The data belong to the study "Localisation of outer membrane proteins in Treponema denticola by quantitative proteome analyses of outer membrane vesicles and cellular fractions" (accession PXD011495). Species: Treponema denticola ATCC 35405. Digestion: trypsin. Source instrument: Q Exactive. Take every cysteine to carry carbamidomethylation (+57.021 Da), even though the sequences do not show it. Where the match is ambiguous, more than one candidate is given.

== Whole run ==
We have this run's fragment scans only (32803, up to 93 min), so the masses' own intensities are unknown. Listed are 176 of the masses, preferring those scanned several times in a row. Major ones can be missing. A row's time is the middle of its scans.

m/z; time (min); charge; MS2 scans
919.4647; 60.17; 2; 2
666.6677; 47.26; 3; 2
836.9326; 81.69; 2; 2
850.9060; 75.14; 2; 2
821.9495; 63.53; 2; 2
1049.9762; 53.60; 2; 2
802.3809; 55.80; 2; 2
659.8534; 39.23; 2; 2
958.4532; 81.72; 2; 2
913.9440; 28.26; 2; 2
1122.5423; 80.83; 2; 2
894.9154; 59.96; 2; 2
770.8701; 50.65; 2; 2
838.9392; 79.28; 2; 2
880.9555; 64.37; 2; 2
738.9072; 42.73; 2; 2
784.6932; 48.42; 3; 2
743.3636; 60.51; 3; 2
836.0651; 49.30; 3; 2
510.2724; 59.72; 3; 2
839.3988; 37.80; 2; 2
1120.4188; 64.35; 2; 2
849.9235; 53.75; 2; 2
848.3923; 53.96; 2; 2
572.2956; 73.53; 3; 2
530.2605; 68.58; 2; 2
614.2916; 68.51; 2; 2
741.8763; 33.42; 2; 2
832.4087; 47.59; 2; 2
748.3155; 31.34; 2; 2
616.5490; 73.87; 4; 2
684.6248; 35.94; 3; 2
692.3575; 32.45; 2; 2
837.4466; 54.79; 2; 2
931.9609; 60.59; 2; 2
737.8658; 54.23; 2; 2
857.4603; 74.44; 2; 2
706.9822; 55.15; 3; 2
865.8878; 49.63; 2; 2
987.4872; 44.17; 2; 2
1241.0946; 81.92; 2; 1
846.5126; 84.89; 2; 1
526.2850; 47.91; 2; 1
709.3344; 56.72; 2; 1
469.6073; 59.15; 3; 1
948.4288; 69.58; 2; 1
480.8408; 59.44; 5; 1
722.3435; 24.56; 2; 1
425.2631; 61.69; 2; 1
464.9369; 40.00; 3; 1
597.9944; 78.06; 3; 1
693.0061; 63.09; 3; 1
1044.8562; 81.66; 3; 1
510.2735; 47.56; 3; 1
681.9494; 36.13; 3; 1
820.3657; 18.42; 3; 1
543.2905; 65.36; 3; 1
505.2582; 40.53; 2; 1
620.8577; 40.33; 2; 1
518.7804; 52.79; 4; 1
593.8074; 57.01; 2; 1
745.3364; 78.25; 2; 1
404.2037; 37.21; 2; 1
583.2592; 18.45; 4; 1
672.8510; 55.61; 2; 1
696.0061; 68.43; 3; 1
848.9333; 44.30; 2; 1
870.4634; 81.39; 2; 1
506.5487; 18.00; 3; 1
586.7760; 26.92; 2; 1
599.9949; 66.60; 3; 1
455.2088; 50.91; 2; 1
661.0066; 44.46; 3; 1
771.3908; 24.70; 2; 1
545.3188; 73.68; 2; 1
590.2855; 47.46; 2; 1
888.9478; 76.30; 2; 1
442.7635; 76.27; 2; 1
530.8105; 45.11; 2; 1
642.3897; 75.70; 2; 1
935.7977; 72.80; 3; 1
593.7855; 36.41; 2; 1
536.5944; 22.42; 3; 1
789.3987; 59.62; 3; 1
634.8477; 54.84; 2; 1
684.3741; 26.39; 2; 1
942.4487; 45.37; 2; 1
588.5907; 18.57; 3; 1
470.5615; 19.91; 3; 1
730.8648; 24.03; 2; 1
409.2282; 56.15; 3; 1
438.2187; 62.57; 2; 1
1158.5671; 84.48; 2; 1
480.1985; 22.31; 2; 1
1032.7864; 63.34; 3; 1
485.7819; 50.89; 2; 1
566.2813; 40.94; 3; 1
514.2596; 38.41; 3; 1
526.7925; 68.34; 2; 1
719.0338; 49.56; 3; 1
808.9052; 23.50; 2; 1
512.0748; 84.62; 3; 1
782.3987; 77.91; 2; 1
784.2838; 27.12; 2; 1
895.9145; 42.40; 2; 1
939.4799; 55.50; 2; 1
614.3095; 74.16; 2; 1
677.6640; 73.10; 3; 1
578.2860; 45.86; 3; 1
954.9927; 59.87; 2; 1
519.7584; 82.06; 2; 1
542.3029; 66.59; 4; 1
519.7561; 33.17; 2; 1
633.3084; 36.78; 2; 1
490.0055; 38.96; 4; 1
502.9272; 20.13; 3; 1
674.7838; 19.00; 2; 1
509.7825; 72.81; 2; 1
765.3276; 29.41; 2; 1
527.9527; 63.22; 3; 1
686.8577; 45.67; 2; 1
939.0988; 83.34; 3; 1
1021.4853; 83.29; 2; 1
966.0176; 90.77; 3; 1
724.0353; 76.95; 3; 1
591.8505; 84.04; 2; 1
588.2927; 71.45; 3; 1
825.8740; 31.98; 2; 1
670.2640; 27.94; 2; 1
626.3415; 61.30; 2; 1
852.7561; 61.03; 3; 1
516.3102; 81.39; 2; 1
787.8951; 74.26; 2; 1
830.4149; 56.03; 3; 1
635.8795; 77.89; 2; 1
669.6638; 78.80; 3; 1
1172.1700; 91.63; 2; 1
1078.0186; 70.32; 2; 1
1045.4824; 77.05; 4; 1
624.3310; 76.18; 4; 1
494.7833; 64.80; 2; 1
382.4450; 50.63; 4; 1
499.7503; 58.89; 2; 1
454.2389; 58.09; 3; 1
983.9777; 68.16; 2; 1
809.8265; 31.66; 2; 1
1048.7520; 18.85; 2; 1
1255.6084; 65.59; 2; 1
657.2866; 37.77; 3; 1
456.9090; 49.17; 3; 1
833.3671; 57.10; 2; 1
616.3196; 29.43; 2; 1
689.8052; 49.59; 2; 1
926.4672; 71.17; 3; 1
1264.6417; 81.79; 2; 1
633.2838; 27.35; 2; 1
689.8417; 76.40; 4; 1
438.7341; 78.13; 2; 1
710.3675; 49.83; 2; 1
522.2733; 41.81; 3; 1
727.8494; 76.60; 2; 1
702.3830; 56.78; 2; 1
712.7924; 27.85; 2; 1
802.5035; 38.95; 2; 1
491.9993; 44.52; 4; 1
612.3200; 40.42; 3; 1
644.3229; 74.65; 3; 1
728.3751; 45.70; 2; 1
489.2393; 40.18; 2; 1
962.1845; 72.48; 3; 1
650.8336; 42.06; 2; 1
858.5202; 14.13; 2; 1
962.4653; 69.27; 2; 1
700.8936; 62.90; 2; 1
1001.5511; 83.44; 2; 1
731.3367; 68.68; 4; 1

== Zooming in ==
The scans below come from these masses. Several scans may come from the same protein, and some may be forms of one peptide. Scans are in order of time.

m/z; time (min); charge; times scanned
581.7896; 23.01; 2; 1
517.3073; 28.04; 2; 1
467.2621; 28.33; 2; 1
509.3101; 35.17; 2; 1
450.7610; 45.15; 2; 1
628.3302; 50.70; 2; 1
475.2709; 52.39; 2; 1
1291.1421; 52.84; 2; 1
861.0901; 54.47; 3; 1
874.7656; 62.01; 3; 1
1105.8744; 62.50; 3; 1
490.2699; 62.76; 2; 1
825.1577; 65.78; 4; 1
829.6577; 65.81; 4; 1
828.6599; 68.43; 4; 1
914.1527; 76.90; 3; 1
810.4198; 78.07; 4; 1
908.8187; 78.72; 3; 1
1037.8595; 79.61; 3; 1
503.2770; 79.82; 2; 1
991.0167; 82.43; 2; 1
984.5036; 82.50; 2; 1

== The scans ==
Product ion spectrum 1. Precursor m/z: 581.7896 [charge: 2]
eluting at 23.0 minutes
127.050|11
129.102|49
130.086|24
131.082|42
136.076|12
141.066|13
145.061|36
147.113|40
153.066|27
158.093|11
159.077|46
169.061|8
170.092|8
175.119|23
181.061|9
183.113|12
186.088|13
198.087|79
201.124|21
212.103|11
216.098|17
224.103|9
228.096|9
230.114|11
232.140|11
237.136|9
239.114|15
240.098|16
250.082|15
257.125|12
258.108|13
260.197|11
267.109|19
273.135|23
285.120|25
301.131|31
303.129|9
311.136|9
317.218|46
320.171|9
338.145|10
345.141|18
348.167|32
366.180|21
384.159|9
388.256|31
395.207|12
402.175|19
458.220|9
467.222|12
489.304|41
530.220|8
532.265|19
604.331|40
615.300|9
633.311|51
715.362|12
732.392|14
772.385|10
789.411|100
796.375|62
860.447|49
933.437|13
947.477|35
Candidates, best first:
1) GSASAGQDTAGIK - 99%
Fragment ions: b2-H2O+ 127.05; y1-H2O+ 129.10; y1-NH3+ 130.09; internal-SA-CO 131.08; internal-SA-H2O 141.07; b2+ 145.06; y1+ 147.11; internal-GQ-CO 158.09; internal-SA 159.08; internal-GQ 186.09; b3-H2O+ 198.09; internal-ASA-H2O 212.10; b3+ 216.10; internal-ASA 230.11; internal-AGQ 257.13; y2+ 260.20; b4-H2O+ 285.12; b4+ 303.13; y3+ 317.22; internal-QDT 345.14; y4+ 388.26; y8++ 395.21; y5+ 489.30; y6+ 604.33; y7-NH3+ 715.36; y7+ 732.39; y8-NH3+ 772.39; y8+ 789.41; y9+ 860.45; y10+ 947.48
Probable second peptide in the scan: EVHYTHYGR, 2+, precursor 581.28. Ions: y1+ 175.12; y2+ 232.14; b3+ 366.18; y4+ 532.27; y5+ 633.31; y6+ 796.38; y7+ 933.44

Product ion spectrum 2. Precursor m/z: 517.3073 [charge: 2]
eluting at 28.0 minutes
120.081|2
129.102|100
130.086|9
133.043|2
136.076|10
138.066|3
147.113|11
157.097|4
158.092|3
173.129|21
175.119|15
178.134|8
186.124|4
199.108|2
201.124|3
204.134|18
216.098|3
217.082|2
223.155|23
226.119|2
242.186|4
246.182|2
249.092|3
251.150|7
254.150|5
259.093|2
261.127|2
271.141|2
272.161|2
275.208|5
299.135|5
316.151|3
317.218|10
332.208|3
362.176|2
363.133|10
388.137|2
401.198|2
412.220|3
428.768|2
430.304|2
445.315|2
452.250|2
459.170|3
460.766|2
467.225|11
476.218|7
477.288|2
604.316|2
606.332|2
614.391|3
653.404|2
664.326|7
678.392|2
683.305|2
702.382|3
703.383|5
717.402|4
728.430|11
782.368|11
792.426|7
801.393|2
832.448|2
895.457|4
Candidates, best first:
1) LKNTM(ox)IIGK - 99%
Fragment ions: y1-H2O+ 129.10; y1-NH3+ 130.09; y1+ 147.11; y2-H2O+ 186.12; y2+ 204.13; b2+ 242.19; y3+ 317.22; y8-CH4SO++ 428.77; y4+ 430.30; y8-NH3++ 452.25; y8++ 460.77; b5+ 604.32; y6-CH4SO+ 614.39; b6-CH4SO+ 653.40; y6+ 678.39; b6+ 717.40; y7-CH4SO+ 728.43; y7+ 792.43
Probable second peptide in the scan: HIVTDYER, 2+, precursor 516.76. Ions: y1+ 175.12; b2+ 251.15; y3+ 467.23; y5+ 683.31; y6+ 782.37; y7+ 895.46

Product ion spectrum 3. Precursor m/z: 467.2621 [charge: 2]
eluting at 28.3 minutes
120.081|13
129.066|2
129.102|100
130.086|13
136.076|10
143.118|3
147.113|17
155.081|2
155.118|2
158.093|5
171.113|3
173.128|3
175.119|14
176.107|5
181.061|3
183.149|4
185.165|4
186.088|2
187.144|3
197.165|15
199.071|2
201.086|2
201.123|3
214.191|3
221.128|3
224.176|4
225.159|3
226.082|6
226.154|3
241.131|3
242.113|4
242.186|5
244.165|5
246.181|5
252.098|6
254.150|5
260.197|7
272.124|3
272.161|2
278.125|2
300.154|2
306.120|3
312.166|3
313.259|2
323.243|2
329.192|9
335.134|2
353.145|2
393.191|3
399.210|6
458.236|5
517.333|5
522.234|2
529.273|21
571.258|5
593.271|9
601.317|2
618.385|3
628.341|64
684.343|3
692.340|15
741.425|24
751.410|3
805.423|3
Candidates, best first:
1) KIVAEAM(ox)R - 90%
Fragment ions: y1-NH3+ 158.09; y1+ 175.12; a2+ 214.19; b2-H2O+ 224.18; b2-NH3+ 225.16; b2+ 242.19; a3+ 313.26; b3-H2O+ 323.24; y3-CH4SO+ 329.19; y3+ 393.19; y4-CH4SO+ 458.24; y4+ 522.23; y5-CH4SO+ 529.27; y5+ 593.27; y6-CH4SO+ 628.34; y6+ 692.34; y7-CH4SO+ 741.43; y7+ 805.42

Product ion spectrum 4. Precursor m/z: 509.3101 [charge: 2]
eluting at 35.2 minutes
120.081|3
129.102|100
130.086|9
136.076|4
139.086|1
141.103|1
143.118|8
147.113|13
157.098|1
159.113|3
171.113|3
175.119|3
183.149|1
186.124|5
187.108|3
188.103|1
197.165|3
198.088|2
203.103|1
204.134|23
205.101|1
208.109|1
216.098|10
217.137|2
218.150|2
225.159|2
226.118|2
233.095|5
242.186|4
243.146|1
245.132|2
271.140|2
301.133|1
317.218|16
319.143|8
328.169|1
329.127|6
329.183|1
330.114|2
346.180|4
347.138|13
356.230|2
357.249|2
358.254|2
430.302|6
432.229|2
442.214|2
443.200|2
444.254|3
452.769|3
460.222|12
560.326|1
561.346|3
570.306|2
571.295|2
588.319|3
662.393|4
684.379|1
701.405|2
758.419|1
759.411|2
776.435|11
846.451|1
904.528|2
Compared with scan 2, the neutral mass is about 15.99 Da lighter. Recurring here: scan 2's b2+, y1+, y2+, y3+ and y4+. Moved by the same mass, divided by the ion's charge: scan 2's b5+ to 588.32, b6+ to 701.41, y6+ to 662.39, y7+ to 776.44, y8++ to 452.77.
Candidates, best first:
1) LKNTMIIGK - 99%
Fragment ions: y1-H2O+ 129.10; y1-NH3+ 130.09; y1+ 147.11; y2-H2O+ 186.12; y2-NH3+ 187.11; y2+ 204.13; b2-NH3+ 225.16; b2+ 242.19; y3+ 317.22; internal-TMI-H2O 328.17; internal-NTM-H2O 329.13; internal-TMI 346.18; internal-NTM 347.14; b3+ 356.23; y4+ 430.30; y8-NH3++ 444.25; y8++ 452.77; internal-NTMI 460.22; a5+ 560.33; y5+ 561.35; b5-H2O+ 570.31; b5-NH3+ 571.30; b5+ 588.32; y6+ 662.39; b6-NH3+ 684.38; b6+ 701.41; y7-H2O+ 758.42; y7-NH3+ 759.41; y7+ 776.44; y8+ 904.53

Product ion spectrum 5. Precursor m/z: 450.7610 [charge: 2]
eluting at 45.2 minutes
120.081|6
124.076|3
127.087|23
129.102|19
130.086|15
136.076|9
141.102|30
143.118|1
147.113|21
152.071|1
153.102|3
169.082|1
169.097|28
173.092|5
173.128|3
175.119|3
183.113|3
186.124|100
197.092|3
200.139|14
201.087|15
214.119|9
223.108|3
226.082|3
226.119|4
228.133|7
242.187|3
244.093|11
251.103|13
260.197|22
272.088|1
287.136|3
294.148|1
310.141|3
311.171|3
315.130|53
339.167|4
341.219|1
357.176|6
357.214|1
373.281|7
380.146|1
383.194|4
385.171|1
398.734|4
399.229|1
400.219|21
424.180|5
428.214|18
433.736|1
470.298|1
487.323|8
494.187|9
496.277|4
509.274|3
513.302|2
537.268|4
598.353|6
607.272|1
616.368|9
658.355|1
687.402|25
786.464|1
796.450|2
Candidates, best first:
1) NVAENILK - 99%
Fragment ions: y1-H2O+ 129.10; y1-NH3+ 130.09; y1+ 147.11; a2+ 186.12; b2-NH3+ 197.09; b2+ 214.12; y2-H2O+ 242.19; y2+ 260.20; internal-AEN 315.13; internal-ENI-H2O 339.17; internal-NIL 341.22; internal-ENI 357.18; y3+ 373.28; internal-AENI 428.21; y4-NH3+ 470.30; y4+ 487.32; y5-H2O+ 598.35; y5+ 616.37; y6+ 687.40; y7+ 786.46

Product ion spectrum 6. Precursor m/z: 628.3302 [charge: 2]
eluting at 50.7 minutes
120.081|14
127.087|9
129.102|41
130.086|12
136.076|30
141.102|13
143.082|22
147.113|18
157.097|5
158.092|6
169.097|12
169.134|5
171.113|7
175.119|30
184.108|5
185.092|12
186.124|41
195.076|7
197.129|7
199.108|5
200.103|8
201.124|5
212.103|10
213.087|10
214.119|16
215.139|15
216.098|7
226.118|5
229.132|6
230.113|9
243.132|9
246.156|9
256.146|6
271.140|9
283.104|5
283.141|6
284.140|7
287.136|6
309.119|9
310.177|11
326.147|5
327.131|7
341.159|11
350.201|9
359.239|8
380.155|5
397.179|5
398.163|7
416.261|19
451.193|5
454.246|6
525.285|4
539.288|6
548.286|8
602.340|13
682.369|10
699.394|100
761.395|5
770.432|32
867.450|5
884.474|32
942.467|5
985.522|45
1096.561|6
Candidates, best first: not identified

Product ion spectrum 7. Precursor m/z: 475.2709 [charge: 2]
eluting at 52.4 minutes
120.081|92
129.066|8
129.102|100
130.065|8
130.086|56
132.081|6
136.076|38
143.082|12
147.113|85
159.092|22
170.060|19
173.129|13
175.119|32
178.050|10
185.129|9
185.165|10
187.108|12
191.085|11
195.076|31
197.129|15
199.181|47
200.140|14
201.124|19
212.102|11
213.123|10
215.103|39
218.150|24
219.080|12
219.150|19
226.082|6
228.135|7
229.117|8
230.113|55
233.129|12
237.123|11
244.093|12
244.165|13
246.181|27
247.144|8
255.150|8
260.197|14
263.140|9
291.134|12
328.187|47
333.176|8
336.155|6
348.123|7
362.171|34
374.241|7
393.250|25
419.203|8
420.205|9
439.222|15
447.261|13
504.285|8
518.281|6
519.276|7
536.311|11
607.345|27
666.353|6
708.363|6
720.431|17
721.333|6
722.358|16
Candidates, best first:
1) TQIAE(me)FVK - 90%
Fragment ions: F immonium 120.08; y1-H2O+ 129.10; y1-NH3+ 130.09; y1+ 147.11; b2-H2O+ 212.10; b2+ 230.11; y2+ 246.18; internal-IAE(me) 328.19; internal-AE(me)F 362.17; y3+ 393.25; y4-NH3+ 519.28; y4+ 536.31; y5+ 607.35; y6+ 720.43

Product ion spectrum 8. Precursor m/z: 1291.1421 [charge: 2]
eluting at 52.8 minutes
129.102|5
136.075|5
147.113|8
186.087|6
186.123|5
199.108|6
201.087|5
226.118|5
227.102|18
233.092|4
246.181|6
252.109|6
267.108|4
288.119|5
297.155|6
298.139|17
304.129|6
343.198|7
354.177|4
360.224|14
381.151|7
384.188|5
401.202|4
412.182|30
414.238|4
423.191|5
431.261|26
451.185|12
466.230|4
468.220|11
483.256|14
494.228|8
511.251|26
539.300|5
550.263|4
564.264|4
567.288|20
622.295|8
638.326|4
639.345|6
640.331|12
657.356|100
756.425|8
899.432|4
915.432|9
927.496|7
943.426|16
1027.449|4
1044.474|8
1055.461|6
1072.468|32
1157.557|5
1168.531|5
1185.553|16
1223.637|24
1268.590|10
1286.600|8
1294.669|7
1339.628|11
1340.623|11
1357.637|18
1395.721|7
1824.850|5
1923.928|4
Candidates, best first:
1) YSAELQNHEITAPAGAGNVPEANVK at M+1 - 99%
Fragment ions: y1-H2O+ 129.10; Y immonium 136.08; y1+ 147.11; internal-AN 186.09; internal-PE-CO 199.11; internal-AE 201.09; internal-PAG 226.12; internal-PE 227.10; b2-H2O+ 233.09; y2+ 246.18; internal-NH 252.11; internal-HE 267.11; internal-SAE 288.12; internal-APAG 297.16; internal-PEA 298.14; b3-H2O+ 304.13; y3-NH3+ 343.20; internal-PAGAG 354.18; y3+ 360.22; internal-NHE 381.15; internal-SAEL 401.20; internal-PEAN 412.18; y4-NH3+ 414.24; y4+ 431.26; b4+ 451.19; internal-PAGAGN 468.22; internal-PEANV 511.25; b5+ 564.26; y6-H2O+ 639.35; y6-NH3+ 640.33; y6+ 657.36; y7+ 756.43; a8+ 915.43; y9+ 927.50; b8+ 943.43; a9+ 1044.47; b9+ 1072.47; a10+ 1157.56; b10-NH3+ 1168.53; b10+ 1185.55; y13+ 1223.64; b11-H2O+ 1268.59; b11+ 1286.60; y14+ 1294.67; b12-H2O+ 1339.63; b12-H2O+ M+1 1340.62; b12+ 1357.64; y15+ 1395.72; b18+ 1824.85; b19+ 1923.93

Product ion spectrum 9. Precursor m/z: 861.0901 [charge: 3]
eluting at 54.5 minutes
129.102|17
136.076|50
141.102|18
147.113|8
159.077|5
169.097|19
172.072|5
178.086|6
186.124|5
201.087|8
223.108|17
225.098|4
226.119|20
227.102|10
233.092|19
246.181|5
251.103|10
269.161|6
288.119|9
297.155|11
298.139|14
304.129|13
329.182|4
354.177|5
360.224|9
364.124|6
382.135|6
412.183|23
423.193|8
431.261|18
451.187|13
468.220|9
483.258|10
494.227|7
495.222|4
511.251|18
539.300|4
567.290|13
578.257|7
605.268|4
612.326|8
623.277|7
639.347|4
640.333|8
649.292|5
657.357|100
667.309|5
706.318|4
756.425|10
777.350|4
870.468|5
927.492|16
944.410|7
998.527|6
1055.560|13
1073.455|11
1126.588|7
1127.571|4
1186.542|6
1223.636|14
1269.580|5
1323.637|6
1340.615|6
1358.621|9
Candidates, best first:
1) YSAELQN(deam)HEITAPAGAGNVPEANVK - 80%
2) YSAELQ(deam)NHEITAPAGAGNVPEANVK - 15%
Too few site-determining ions to place the modification firmly.
Fragment ions, assuming the first: y1-H2O+ 129.10; Y immonium 136.08; internal-AP-CO 141.10; y1+ 147.11; internal-SA 159.08; internal-AP 169.10; internal-GN 172.07; internal-AE 201.09; a2+ 223.11; internal-PAG 226.12; internal-PE 227.10; b2-H2O+ 233.09; y2+ 246.18; b2+ 251.10; internal-SAE 288.12; internal-APAG 297.16; internal-PEA 298.14; b3-H2O+ 304.13; y6++ 329.18; internal-PAGAG 354.18; y3+ 360.22; internal-N(deam)HE-H2O 364.12; internal-N(deam)HE 382.14; internal-PEAN 412.18; y4+ 431.26; b4+ 451.19; internal-PAGAGN 468.22; internal-N(deam)HEI 495.22; internal-PEANV 511.25; y13++ 612.33; y6-H2O+ 639.35; y6-NH3+ 640.33; y6+ 657.36; y7+ 756.43; y8+ 870.47; y9+ 927.49; b8+ 944.41; y10+ 998.53; b9+ 1073.46; y12+ 1126.59; b10+ 1186.54; y13+ 1223.64; b11-H2O+ 1269.58; b12-H2O+ 1340.62; b12+ 1358.62

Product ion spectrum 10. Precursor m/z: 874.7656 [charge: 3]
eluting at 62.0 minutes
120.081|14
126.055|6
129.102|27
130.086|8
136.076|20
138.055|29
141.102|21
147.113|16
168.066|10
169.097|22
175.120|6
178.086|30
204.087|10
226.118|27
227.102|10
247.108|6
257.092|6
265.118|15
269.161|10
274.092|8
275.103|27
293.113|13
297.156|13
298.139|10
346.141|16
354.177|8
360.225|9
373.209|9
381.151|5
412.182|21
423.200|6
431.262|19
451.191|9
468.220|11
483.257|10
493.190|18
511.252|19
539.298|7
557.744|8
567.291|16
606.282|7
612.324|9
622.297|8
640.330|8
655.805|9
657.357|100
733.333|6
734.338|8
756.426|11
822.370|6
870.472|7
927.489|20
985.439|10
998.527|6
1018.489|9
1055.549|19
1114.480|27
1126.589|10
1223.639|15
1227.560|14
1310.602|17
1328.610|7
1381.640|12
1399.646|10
Candidates, best first:
1) (ac)-YSAELQNHEITAPAGAGNVPEANVK - 85%
Fragment ions: y1-H2O+ 129.10; y1-NH3+ 130.09; Y immonium 136.08; internal-AP-CO 141.10; y1+ 147.11; internal-AP 169.10; a1+ 178.09; internal-PAG 226.12; internal-PE 227.10; a2+ 265.12; b2-H2O+ 275.10; b2+ 293.11; internal-APAG 297.16; internal-PEA 298.14; b3-H2O+ 346.14; internal-PAGAG 354.18; y3+ 360.23; internal-NHE 381.15; internal-PEAN 412.18; y4+ 431.26; internal-PAGAGN 468.22; b4+ 493.19; internal-PEANV 511.25; b9++ 557.74; b5+ 606.28; y13++ 612.32; y6-NH3+ 640.33; b11-H2O++ 655.81; y6+ 657.36; b6+ 734.34; y7+ 756.43; y8+ 870.47; y9+ 927.49; b8+ 985.44; y10+ 998.53; y11+ 1055.55; b9+ 1114.48; y12+ 1126.59; y13+ 1223.64; b10+ 1227.56; b11-H2O+ 1310.60; b11+ 1328.61; b12-H2O+ 1381.64; b12+ 1399.65

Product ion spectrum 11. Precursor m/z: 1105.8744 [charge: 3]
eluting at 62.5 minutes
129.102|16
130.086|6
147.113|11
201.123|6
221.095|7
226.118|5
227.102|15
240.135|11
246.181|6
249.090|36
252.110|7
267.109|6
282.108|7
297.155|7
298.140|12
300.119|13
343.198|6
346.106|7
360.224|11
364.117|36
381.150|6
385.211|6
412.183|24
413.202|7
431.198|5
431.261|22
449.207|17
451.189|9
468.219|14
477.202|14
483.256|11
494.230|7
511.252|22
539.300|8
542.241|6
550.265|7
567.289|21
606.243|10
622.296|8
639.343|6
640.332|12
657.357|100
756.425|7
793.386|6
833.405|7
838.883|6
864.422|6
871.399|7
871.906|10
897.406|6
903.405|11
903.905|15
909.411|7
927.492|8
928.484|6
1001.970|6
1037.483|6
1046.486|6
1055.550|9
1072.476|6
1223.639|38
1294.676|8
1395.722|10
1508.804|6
Candidates, best first:
1) M(ox)TDIEKYSAELQNHEITAPAGAGNVPEANVK at M+2 - 98%
Fragment ions: y1-H2O+ 129.10; y1-NH3+ 130.09; y1+ 147.11; a2+ 221.10; internal-PAG 226.12; internal-PE 227.10; internal-APA 240.14; y2+ 246.18; b2+ 249.09; internal-NH 252.11; internal-HE 267.11; internal-APAG 297.16; internal-PEA 298.14; b3-CH4SO+ 300.12; y3-NH3+ 343.20; b3-H2O+ 346.11; y3+ 360.22; b3+ 364.12; internal-NHE 381.15; internal-PEAN 412.18; b4-CH4SO+ 413.20; y4+ 431.26; b7++ 449.21; internal-PAGAGN 468.22; b4+ 477.20; internal-PEANV 511.25; b5+ 606.24; y6-H2O+ 639.34; y6-NH3+ 640.33; y6+ 657.36; y7+ 756.43; b7-CH4SO+ 833.41; b14++ 838.88; b7+ 897.41; b15++ 903.41; b15++ M+1 903.91; y9+ 927.49; b18-NH3++ 1037.48; y11+ 1055.55; y13+ 1223.64; y14+ 1294.68; y15+ 1395.72; y16+ 1508.80

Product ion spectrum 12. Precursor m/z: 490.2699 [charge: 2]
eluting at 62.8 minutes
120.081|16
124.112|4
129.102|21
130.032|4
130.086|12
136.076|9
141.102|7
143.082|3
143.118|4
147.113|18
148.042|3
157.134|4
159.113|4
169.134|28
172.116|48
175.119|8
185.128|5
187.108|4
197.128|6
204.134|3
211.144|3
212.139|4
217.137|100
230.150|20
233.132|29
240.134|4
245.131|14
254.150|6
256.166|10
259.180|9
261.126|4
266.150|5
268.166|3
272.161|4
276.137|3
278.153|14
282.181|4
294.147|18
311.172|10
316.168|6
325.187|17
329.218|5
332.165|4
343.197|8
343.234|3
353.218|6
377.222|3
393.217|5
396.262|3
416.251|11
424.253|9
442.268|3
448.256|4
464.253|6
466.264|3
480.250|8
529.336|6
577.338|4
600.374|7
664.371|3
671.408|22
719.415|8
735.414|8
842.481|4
Candidates, best first:
1) MIAALSVM(ox)K - 65%
2) M(ox)IAALSVMK - 35%
Too few site-determining ions to place the modification firmly.
Fragment ions, assuming the first: y1-H2O+ 129.10; y1-NH3+ 130.09; y1+ 147.11; a2+ 217.14; y2-CH4SO+ 230.15; b2+ 245.13; internal-ALS-H2O 254.15; internal-IAA 256.17; internal-ALS 272.16; y2-H2O+ 276.14; y2+ 294.15; b3+ 316.17; y3-CH4SO+ 329.22; internal-AALS 343.20; y3+ 393.22; y4-CH4SO+ 416.25; y4+ 480.25; y5-CH4SO+ 529.34; y6-CH4SO+ 600.37; y6+ 664.37; y7-CH4SO+ 671.41; y7+ 735.41

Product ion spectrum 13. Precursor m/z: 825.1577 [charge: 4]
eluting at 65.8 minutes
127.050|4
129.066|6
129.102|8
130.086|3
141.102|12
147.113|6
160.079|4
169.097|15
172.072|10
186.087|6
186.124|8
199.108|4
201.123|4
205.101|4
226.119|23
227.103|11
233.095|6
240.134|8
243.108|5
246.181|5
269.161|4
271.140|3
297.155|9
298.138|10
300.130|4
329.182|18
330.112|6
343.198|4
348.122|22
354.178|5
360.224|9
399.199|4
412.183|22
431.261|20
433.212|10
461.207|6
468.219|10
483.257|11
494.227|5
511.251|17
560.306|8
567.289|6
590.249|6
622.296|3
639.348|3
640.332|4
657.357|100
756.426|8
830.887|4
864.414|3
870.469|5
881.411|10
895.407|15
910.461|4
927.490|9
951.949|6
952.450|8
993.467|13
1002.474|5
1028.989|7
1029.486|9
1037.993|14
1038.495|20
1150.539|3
Relative to scan 10, this peptide measures about 675.33 Da heavier. The peaks in common include scan 10's y1+, y3+, y4+, y6+, y7+, y8+ and y9+. Shifted by that mass, divided by the ion's charge: that scan's b9++ to 895.41 (b15++ here).
Candidates, best first:
1) MTDIEKYSAELQNHEITAPAGAGNVPEANVK - 99%
Fragment ions: internal-AG 129.07; y1-H2O+ 129.10; y1-NH3+ 130.09; internal-AP-CO 141.10; y1+ 147.11; internal-AP 169.10; internal-GN 172.07; internal-AN 186.09; internal-PE-CO 199.11; a2+ 205.10; internal-PAG 226.12; internal-PE 227.10; b2+ 233.10; internal-APA 240.13; internal-QN 243.11; y2+ 246.18; internal-GNV 271.14; internal-APAG 297.16; internal-PEA 298.14; internal-GAGN 300.13; y6++ 329.18; b3-H2O+ 330.11; y3-NH3+ 343.20; b3+ 348.12; internal-PAGAG 354.18; y3+ 360.22; internal-PEAN 412.18; y4+ 431.26; a4+ 433.21; b4+ 461.21; internal-PAGAGN 468.22; internal-PEANV 511.25; y5+ 560.31; b5+ 590.25; y6-H2O+ 639.35; y6-NH3+ 640.33; y6+ 657.36; y7+ 756.43; b14++ 830.89; y8+ 870.47; b7+ 881.41; b15++ 895.41; y9-NH3+ 910.46; y9+ 927.49; b16++ 951.95; b16++ M+1 952.45; b17-H2O++ 993.47; b17++ 1002.47; b18-H2O++ 1028.99; b18-NH3++ 1029.49; b18++ 1037.99; b18++ M+1 1038.50; b21++ 1150.54

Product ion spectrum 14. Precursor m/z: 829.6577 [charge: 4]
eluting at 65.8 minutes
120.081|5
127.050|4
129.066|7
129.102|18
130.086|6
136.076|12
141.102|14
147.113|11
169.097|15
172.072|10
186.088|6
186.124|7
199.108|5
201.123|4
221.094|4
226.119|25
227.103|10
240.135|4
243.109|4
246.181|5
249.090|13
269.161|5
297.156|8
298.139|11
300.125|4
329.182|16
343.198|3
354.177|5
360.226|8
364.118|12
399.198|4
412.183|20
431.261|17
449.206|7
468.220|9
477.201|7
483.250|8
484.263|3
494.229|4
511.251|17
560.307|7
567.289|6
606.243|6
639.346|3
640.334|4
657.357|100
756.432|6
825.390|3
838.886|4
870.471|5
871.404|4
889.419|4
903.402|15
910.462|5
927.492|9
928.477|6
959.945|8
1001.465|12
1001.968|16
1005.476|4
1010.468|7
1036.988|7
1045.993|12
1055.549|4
Candidates, best first:
1) M(ox)TDIEKYSAELQNHEITAPAGAGNVPEANVK at M+2 - 99%
Fragment ions: internal-AG 129.07; y1-H2O+ 129.10; y1-NH3+ 130.09; Y immonium 136.08; internal-AP-CO 141.10; y1+ 147.11; internal-AP 169.10; internal-GN 172.07; internal-AN 186.09; internal-PE-CO 199.11; a2+ 221.09; internal-PAG 226.12; internal-PE 227.10; internal-APA 240.14; internal-QN 243.11; y2+ 246.18; b2+ 249.09; internal-APAG 297.16; internal-PEA 298.14; y6++ 329.18; y3-NH3+ 343.20; internal-PAGAG 354.18; y3+ 360.23; b3+ 364.12; internal-PEAN 412.18; y4+ 431.26; b7++ 449.21; internal-PAGAGN 468.22; b4+ 477.20; internal-PEANV 511.25; y5+ 560.31; b5+ 606.24; y6-H2O+ 639.35; y6-NH3+ 640.33; y6+ 657.36; y7+ 756.43; b14++ 838.89; y8+ 870.47; b15++ 903.40; y9-NH3+ 910.46; y9+ 927.49; b16++ 959.95; b17-H2O++ 1001.47; b17-NH3++ 1001.97; b17++ 1010.47; b18-H2O++ 1036.99; b18++ 1045.99; y11+ 1055.55

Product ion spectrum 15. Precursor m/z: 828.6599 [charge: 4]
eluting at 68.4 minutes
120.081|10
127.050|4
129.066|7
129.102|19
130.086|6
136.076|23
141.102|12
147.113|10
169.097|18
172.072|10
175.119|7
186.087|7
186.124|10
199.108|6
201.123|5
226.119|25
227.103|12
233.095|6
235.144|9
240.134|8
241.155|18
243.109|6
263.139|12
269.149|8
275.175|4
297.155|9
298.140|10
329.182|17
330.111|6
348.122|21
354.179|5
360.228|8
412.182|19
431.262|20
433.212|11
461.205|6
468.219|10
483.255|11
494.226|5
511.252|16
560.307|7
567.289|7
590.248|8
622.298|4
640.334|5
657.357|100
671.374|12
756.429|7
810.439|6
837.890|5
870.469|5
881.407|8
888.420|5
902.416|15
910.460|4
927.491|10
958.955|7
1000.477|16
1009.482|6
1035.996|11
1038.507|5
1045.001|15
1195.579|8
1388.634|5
Relative to scan 13, the neutral mass is about 14.01 Da heavier. Shared peaks include that scan's y3+, y4+, y5+, y6+, y6++, y7+, y8+ and y9+. Moved by the same mass, divided by the ion's charge: scan 13's b14++ to 837.89, b15++ to 902.42, b16++ to 958.96, b17++ to 1009.48, b18++ to 1045.00.
Candidates, best first:
1) MTDIEKYSAE(me)LQNHEITAPAGAGNVPEANVK - 65%
2) MTDIEKYSAELQNHE(me)ITAPAGAGNVPEANVK - 15%
Too few site-determining ions to place the modification firmly.
Fragment ions, assuming the first: internal-AG 129.07; y1-H2O+ 129.10; y1-NH3+ 130.09; Y immonium 136.08; internal-AP-CO 141.10; y1+ 147.11; internal-AP 169.10; internal-GN 172.07; internal-AN 186.09; internal-PE-CO 199.11; internal-PAG 226.12; internal-PE 227.10; b2+ 233.10; internal-APA 240.13; internal-QN 243.11; internal-APAG 297.16; internal-PEA 298.14; y6++ 329.18; b3-H2O+ 330.11; b3+ 348.12; internal-PAGAG 354.18; y3+ 360.23; internal-PEAN 412.18; y4+ 431.26; a4+ 433.21; b4+ 461.21; internal-PAGAGN 468.22; internal-PEANV 511.25; y5+ 560.31; b5+ 590.25; y6-NH3+ 640.33; y6+ 657.36; y7+ 756.43; b14++ 837.89; y8+ 870.47; b7+ 881.41; b15++ 902.42; y9-NH3+ 910.46; y9+ 927.49; b16++ 958.96; b17-H2O++ 1000.48; b17++ 1009.48; b18-H2O++ 1036.00; b18++ 1045.00

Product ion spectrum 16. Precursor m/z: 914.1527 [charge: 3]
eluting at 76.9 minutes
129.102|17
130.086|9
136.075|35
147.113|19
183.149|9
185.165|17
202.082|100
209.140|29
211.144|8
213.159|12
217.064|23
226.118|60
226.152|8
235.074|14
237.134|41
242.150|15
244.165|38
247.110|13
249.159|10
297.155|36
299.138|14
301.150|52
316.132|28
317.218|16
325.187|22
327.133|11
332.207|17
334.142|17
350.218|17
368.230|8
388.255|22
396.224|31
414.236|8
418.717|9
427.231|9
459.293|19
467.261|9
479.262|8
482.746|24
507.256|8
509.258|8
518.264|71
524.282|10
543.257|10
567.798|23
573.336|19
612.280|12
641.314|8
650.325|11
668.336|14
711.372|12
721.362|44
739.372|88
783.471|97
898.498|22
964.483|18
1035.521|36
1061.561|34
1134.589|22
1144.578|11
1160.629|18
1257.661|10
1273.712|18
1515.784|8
Candidates, best first:
1) HVISSGSAPQAVM(ox)SVLVYDPLNAAGLK - 99%
Fragment ions: y1-H2O+ 129.10; y1-NH3+ 130.09; Y immonium 136.08; y1+ 147.11; internal-PL-CO 183.15; internal-VI-CO 185.17; a2+ 209.14; internal-PL 211.14; internal-VI 213.16; internal-M(ox)S-H2O 217.06; internal-PQ 226.12; internal-M(ox)S 235.07; b2+ 237.13; internal-AGL 242.15; internal-VM(ox) 247.11; internal-APQ 297.16; internal-VM(ox)S-H2O 316.13; y3+ 317.22; internal-PLN 325.19; b3-H2O+ 332.21; internal-VM(ox)S 334.14; b3+ 350.22; y4+ 388.26; internal-PQAV 396.22; b9++ 418.72; y5+ 459.29; internal-PLNAA 467.26; b10++ 482.75; b11-H2O++ 509.26; b11++ 518.26; b5+ 524.28; internal-PQAVM(ox) 543.26; b12++ 567.80; y6+ 573.34; b13++ 641.31; b7-H2O+ 650.33; b7+ 668.34; b8-H2O+ 721.36; b8+ 739.37; y8+ 783.47; y9+ 898.50; b10+ 964.48; b11+ 1035.52; y10+ 1061.56; b12+ 1134.59; y11+ 1160.63; y12+ 1273.71

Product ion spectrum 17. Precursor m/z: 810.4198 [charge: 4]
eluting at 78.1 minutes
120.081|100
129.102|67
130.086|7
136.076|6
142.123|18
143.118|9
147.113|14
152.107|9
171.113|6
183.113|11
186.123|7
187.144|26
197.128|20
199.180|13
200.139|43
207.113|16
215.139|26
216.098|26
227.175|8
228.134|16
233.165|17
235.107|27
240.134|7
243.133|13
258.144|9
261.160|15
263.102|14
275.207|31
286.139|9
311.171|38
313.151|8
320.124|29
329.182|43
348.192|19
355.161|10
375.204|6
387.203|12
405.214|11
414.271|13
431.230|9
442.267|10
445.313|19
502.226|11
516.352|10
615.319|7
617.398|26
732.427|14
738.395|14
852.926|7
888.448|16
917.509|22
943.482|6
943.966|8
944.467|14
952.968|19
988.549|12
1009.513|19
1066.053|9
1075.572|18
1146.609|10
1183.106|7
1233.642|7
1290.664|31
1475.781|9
Candidates, best first:
1) LTNLFDGLSFLIEANDGKGSASAGQDTAGIKK - 99%
Fragment ions: F immonium 120.08; y1-H2O+ 129.10; y1-NH3+ 130.09; internal-GL-CO 143.12; y1+ 147.11; internal-GL 171.11; internal-GK 186.12; a2+ 187.14; b2-H2O+ 197.13; internal-LI-CO 199.18; internal-NL-CO 200.14; internal-SF-CO 207.11; b2+ 215.14; internal-TN 216.10; internal-LI 227.18; internal-NL 228.13; internal-LF-CO 233.17; internal-SF 235.11; internal-GLS-H2O 240.13; internal-IE 243.13; internal-GLS 258.14; internal-LF 261.16; internal-FD 263.10; y2+ 275.21; internal-DGL 286.14; b3-H2O+ 311.17; internal-FDG 320.12; b3+ 329.18; internal-LSF 348.19; internal-NLF 375.20; internal-GLSF 405.21; a4+ 414.27; b4+ 442.27; y4+ 445.31; y5+ 516.35; y6+ 617.40; y7+ 732.43; y16++ 738.40; y18++ 852.93; y19++ 888.45; y9+ 917.51; b9-H2O+ 943.48; y20-H2O++ 943.97; b9-NH3+ 944.47; y20++ 952.97; y10+ 988.55; y21++ 1009.51; y22++ 1066.05; y11+ 1075.57; y12+ 1146.61; y24++ 1183.11; y13+ 1233.64; y14+ 1290.66; y16+ 1475.78

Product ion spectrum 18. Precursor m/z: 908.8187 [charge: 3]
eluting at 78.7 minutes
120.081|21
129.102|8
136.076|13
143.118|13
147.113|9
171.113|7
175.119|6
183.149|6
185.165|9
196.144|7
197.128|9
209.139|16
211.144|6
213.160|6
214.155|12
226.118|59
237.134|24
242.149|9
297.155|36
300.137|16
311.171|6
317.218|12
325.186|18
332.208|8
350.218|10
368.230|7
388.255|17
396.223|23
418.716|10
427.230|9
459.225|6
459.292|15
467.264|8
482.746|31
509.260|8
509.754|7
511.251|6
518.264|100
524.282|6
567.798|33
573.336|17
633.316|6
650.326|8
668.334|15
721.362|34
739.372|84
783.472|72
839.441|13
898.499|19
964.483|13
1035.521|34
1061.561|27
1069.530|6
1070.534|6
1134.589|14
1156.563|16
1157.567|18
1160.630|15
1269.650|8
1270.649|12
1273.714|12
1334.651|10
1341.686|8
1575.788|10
Relative to scan 16, this peptide measures about 16.00 Da lighter. Recurring here: that scan's y4+, y5+, y6+, y8+, y9+, y10+, y11+ and y12+. Moved by the same mass, divided by the ion's charge: that scan's b13++ to 633.32.
Candidates, best first:
1) HVISSGSAPQAVMSVLVYDPLNAAGLK - 99%
Fragment ions: y1-H2O+ 129.10; Y immonium 136.08; internal-AV-CO 143.12; y1+ 147.11; internal-AV 171.11; internal-PL-CO 183.15; internal-VI-CO 185.17; a2+ 209.14; internal-PL 211.14; internal-VI 213.16; internal-PQ 226.12; b2+ 237.13; internal-AGL 242.15; internal-APQ 297.16; y3+ 317.22; internal-PLN 325.19; b3-H2O+ 332.21; b3+ 350.22; y4+ 388.26; internal-PQAV 396.22; b9++ 418.72; y5+ 459.29; internal-PLNAA 467.26; b10++ 482.75; b11-H2O++ 509.26; b11-NH3++ 509.75; b11++ 518.26; b5+ 524.28; b12++ 567.80; y6+ 573.34; b13++ 633.32; b7-H2O+ 650.33; b7+ 668.33; b8-H2O+ 721.36; b8+ 739.37; y8+ 783.47; y9+ 898.50; b10+ 964.48; b11+ 1035.52; y10+ 1061.56; b12+ 1134.59; y11+ 1160.63; y12+ 1273.71; b14-H2O+ 1334.65

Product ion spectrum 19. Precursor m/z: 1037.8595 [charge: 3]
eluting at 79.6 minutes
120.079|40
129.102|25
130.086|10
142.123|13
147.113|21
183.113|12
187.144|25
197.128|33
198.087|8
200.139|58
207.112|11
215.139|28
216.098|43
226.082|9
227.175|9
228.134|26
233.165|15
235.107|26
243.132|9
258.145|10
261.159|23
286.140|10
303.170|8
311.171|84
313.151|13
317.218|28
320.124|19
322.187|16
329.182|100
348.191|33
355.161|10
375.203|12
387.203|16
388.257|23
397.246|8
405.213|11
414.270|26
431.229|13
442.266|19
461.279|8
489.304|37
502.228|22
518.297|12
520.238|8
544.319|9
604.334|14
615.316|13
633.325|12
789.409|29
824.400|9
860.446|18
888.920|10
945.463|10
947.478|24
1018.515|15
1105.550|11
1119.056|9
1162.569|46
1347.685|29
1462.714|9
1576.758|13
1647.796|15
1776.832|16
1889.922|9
Candidates, best first:
1) LTNLFDGLSFLIEANDGKGSASAGQDTAGIK at M+1 - 99%
Fragment ions: F immonium 120.08; y1-H2O+ 129.10; y1-NH3+ 130.09; y1+ 147.11; a2+ 187.14; b2-H2O+ 197.13; internal-TN-H2O 198.09; internal-NL-CO 200.14; internal-SF-CO 207.11; b2+ 215.14; internal-TN 216.10; internal-LI 227.18; internal-NL 228.13; internal-LF-CO 233.17; internal-SF 235.11; internal-IE 243.13; internal-GLS 258.15; internal-LF 261.16; internal-DGL 286.14; b3-H2O+ 311.17; y3+ 317.22; internal-FDG 320.12; b3+ 329.18; internal-LSF 348.19; internal-NLF 375.20; y4+ 388.26; internal-GLSF 405.21; a4+ 414.27; b4+ 442.27; internal-LSFL 461.28; y5+ 489.30; y6+ 604.33; y8+ 789.41; y18++ 824.40; y9+ 860.45; y19++ 888.92; y20++ 945.46; y10+ 947.48; y11+ 1018.52; y12+ 1105.55; y23++ 1119.06; y13+ 1162.57; y15+ 1347.69; y16+ 1462.71; y17+ 1576.76; y18+ 1647.80; y19+ 1776.83; y20+ 1889.92

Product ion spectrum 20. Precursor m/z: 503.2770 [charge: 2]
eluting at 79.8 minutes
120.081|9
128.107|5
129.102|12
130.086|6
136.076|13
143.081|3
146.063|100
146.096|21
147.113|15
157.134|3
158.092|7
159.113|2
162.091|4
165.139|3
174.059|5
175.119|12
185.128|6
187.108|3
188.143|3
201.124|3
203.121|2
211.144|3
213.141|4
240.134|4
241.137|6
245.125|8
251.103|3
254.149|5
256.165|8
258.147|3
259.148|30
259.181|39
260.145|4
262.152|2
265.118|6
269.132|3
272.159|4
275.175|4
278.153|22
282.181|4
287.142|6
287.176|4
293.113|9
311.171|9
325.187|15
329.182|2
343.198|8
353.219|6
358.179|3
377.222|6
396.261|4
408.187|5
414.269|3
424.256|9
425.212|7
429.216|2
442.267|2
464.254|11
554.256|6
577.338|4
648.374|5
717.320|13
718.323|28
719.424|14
Candidates, best first:
1) (+26)-M(ox)IAALSVMK - 90%
Fragment ions: y1-H2O+ 129.10; y1-NH3+ 130.09; internal-AA 143.08; a1+ 146.06; y1+ 147.11; internal-IA-CO 157.13; internal-SV-CO 159.11; b1+ 174.06; internal-IA 185.13; internal-SV 187.11; internal-LS 201.12; internal-ALS-H2O 254.15; internal-IAA 256.17; a2+ 259.15; y2-H2O+ 260.15; b2-H2O+ 269.13; internal-ALS 272.16; y2+ 278.15; b2+ 287.14; internal-AALS 343.20; b3+ 358.18; y3+ 377.22; b4+ 429.22; y4+ 464.25; y5+ 577.34; y6+ 648.37

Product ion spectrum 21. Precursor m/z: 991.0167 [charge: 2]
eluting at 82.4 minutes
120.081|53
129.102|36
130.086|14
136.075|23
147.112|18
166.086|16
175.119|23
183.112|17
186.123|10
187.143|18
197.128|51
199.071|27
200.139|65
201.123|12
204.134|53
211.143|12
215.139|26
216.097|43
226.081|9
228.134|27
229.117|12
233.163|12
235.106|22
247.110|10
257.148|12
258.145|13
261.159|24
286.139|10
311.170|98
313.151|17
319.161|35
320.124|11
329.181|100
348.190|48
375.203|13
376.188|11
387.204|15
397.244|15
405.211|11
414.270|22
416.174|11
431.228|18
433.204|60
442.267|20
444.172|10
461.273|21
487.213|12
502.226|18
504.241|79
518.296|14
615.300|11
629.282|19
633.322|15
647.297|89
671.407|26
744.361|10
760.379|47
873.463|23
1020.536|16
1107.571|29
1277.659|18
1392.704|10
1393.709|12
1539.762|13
Against scan 17, this peptide measures about 1257.63 Da lighter. Shared peaks include scan 17's b2+, b3+, b4+ and y1+.
Candidates, best first:
1) LTNLFDGLSFLIE(me)ANDGK - 90%
Fragment ions: F immonium 120.08; y1-H2O+ 129.10; y1-NH3+ 130.09; y1+ 147.11; internal-LS-H2O 183.11; y2-H2O+ 186.12; a2+ 187.14; b2-H2O+ 197.13; internal-NL-CO 200.14; internal-LS 201.12; y2+ 204.13; b2+ 215.14; internal-TN 216.10; internal-NL 228.13; internal-LF-CO 233.16; internal-SF 235.11; internal-IE(me) 257.15; internal-GLS 258.15; internal-LF 261.16; internal-DGL 286.14; b3-H2O+ 311.17; y3+ 319.16; internal-FDG 320.12; b3+ 329.18; internal-LSF 348.19; internal-NLF 375.20; internal-LFD 376.19; internal-GLSF 405.21; a4+ 414.27; y4-NH3+ 416.17; y4+ 433.20; b4+ 442.27; internal-E(me)AND 444.17; internal-LSFL 461.27; y5-NH3+ 487.21; y5+ 504.24; y6-H2O+ 629.28; y6+ 647.30; b7-NH3+ 744.36; y7+ 760.38; y8+ 873.46; y9+ 1020.54; y10+ 1107.57; y12+ 1277.66; y13+ 1392.70; y13+ M+1 1393.71; y14+ 1539.76

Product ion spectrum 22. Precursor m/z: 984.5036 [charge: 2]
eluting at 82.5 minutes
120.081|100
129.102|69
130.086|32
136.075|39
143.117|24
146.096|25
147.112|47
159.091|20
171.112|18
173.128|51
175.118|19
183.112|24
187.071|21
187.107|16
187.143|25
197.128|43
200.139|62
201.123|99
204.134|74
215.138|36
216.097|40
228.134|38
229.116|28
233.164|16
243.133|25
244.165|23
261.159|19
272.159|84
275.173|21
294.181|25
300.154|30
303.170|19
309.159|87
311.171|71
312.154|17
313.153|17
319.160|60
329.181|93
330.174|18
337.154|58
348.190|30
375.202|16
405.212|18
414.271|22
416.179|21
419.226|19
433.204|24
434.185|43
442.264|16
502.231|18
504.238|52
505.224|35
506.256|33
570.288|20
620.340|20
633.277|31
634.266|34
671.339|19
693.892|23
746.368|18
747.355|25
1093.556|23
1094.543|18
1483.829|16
Against scan 21, this peptide measures about 13.03 Da lighter. Shared peaks include that scan's b2+, b3+, b4+, y1+, y2+ and y3+. Shifted by that mass: scan 21's y6+ to 634.27, y7+ to 747.36, y10+ to 1094.54.
Candidates, best first:
1) LTNLFDGLSFLIEAN(deam)DGK - 75%
2) LTNLFDGLSFLIEANDGK at M+1 - 5%
The 1 Da shift has two readings: isotope or deamidation.
Fragment ions, assuming the first: F immonium 120.08; y1-H2O+ 129.10; y1-NH3+ 130.09; y1+ 147.11; y2-NH3+ 187.11; a2+ 187.14; b2-H2O+ 197.13; y2+ 204.13; b2+ 215.14; b3-H2O+ 311.17; b3-NH3+ 312.15; y3+ 319.16; b3+ 329.18; internal-LSF 348.19; internal-NLF 375.20; internal-GLSF 405.21; a4+ 414.27; y4-H2O+ 416.18; internal-LFDG 433.20; y4+ 434.19; b4+ 442.26; y5+ 505.22; y6+ 634.27; y7+ 747.36; y10+ 1094.54

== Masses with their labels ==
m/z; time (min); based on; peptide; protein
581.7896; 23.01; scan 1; GSASAGQDTAGIK; grdC
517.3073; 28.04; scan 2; LKNTM(ox)IIGK; grdC
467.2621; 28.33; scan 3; KIVAEAM(ox)R; grdC
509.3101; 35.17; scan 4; LKNTMIIGK; grdC
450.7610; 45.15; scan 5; NVAENILK; grdC
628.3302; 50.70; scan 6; unlabelled; -
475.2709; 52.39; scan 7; TQIAE(me)FVK; grdC
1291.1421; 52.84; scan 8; YSAELQNHEITAPAGAGNVPEANVK at M+1; grdC
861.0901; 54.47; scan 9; YSAELQN(deam)HEITAPAGAGNVPEANVK (site uncertain); grdC
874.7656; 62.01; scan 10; (ac)-YSAELQNHEITAPAGAGNVPEANVK; grdC
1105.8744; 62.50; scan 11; M(ox)TDIEKYSAELQNHEITAPAGAGNVPEANVK at M+2; grdC
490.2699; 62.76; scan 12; MIAALSVM(ox)K (site uncertain); grdC
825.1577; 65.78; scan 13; MTDIEKYSAELQNHEITAPAGAGNVPEANVK; grdC
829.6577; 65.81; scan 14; M(ox)TDIEKYSAELQNHEITAPAGAGNVPEANVK at M+2; grdC
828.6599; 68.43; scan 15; MTDIEKYSAE(me)LQNHEITAPAGAGNVPEANVK (uncertain); grdC, if the peptide is right
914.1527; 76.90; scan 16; HVISSGSAPQAVM(ox)SVLVYDPLNAAGLK; grdC
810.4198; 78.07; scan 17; LTNLFDGLSFLIEANDGKGSASAGQDTAGIKK; grdC
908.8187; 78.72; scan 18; HVISSGSAPQAVMSVLVYDPLNAAGLK; grdC
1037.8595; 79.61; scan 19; LTNLFDGLSFLIEANDGKGSASAGQDTAGIK at M+1; grdC
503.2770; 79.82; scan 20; (+26)-M(ox)IAALSVMK; grdC
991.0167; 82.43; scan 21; LTNLFDGLSFLIE(me)ANDGK; grdC
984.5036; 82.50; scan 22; LTNLFDGLSFLIEAN(deam)DGK (uncertain); grdC, if the peptide is right

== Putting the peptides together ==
- Scans 1, 2, 3, 4, 5, 7, 8, 9, 10, 11, 12, 13, 14, 16, 17, 18, 19, 20 and 21: 12 peptides of Glycine reductase complex protein GrdC (grdC, Q73R51). These scans cover residues 335-401, 407-414, 447-455 and 463-509 of its 512 residues. Scans 15 and 22 may belong here too.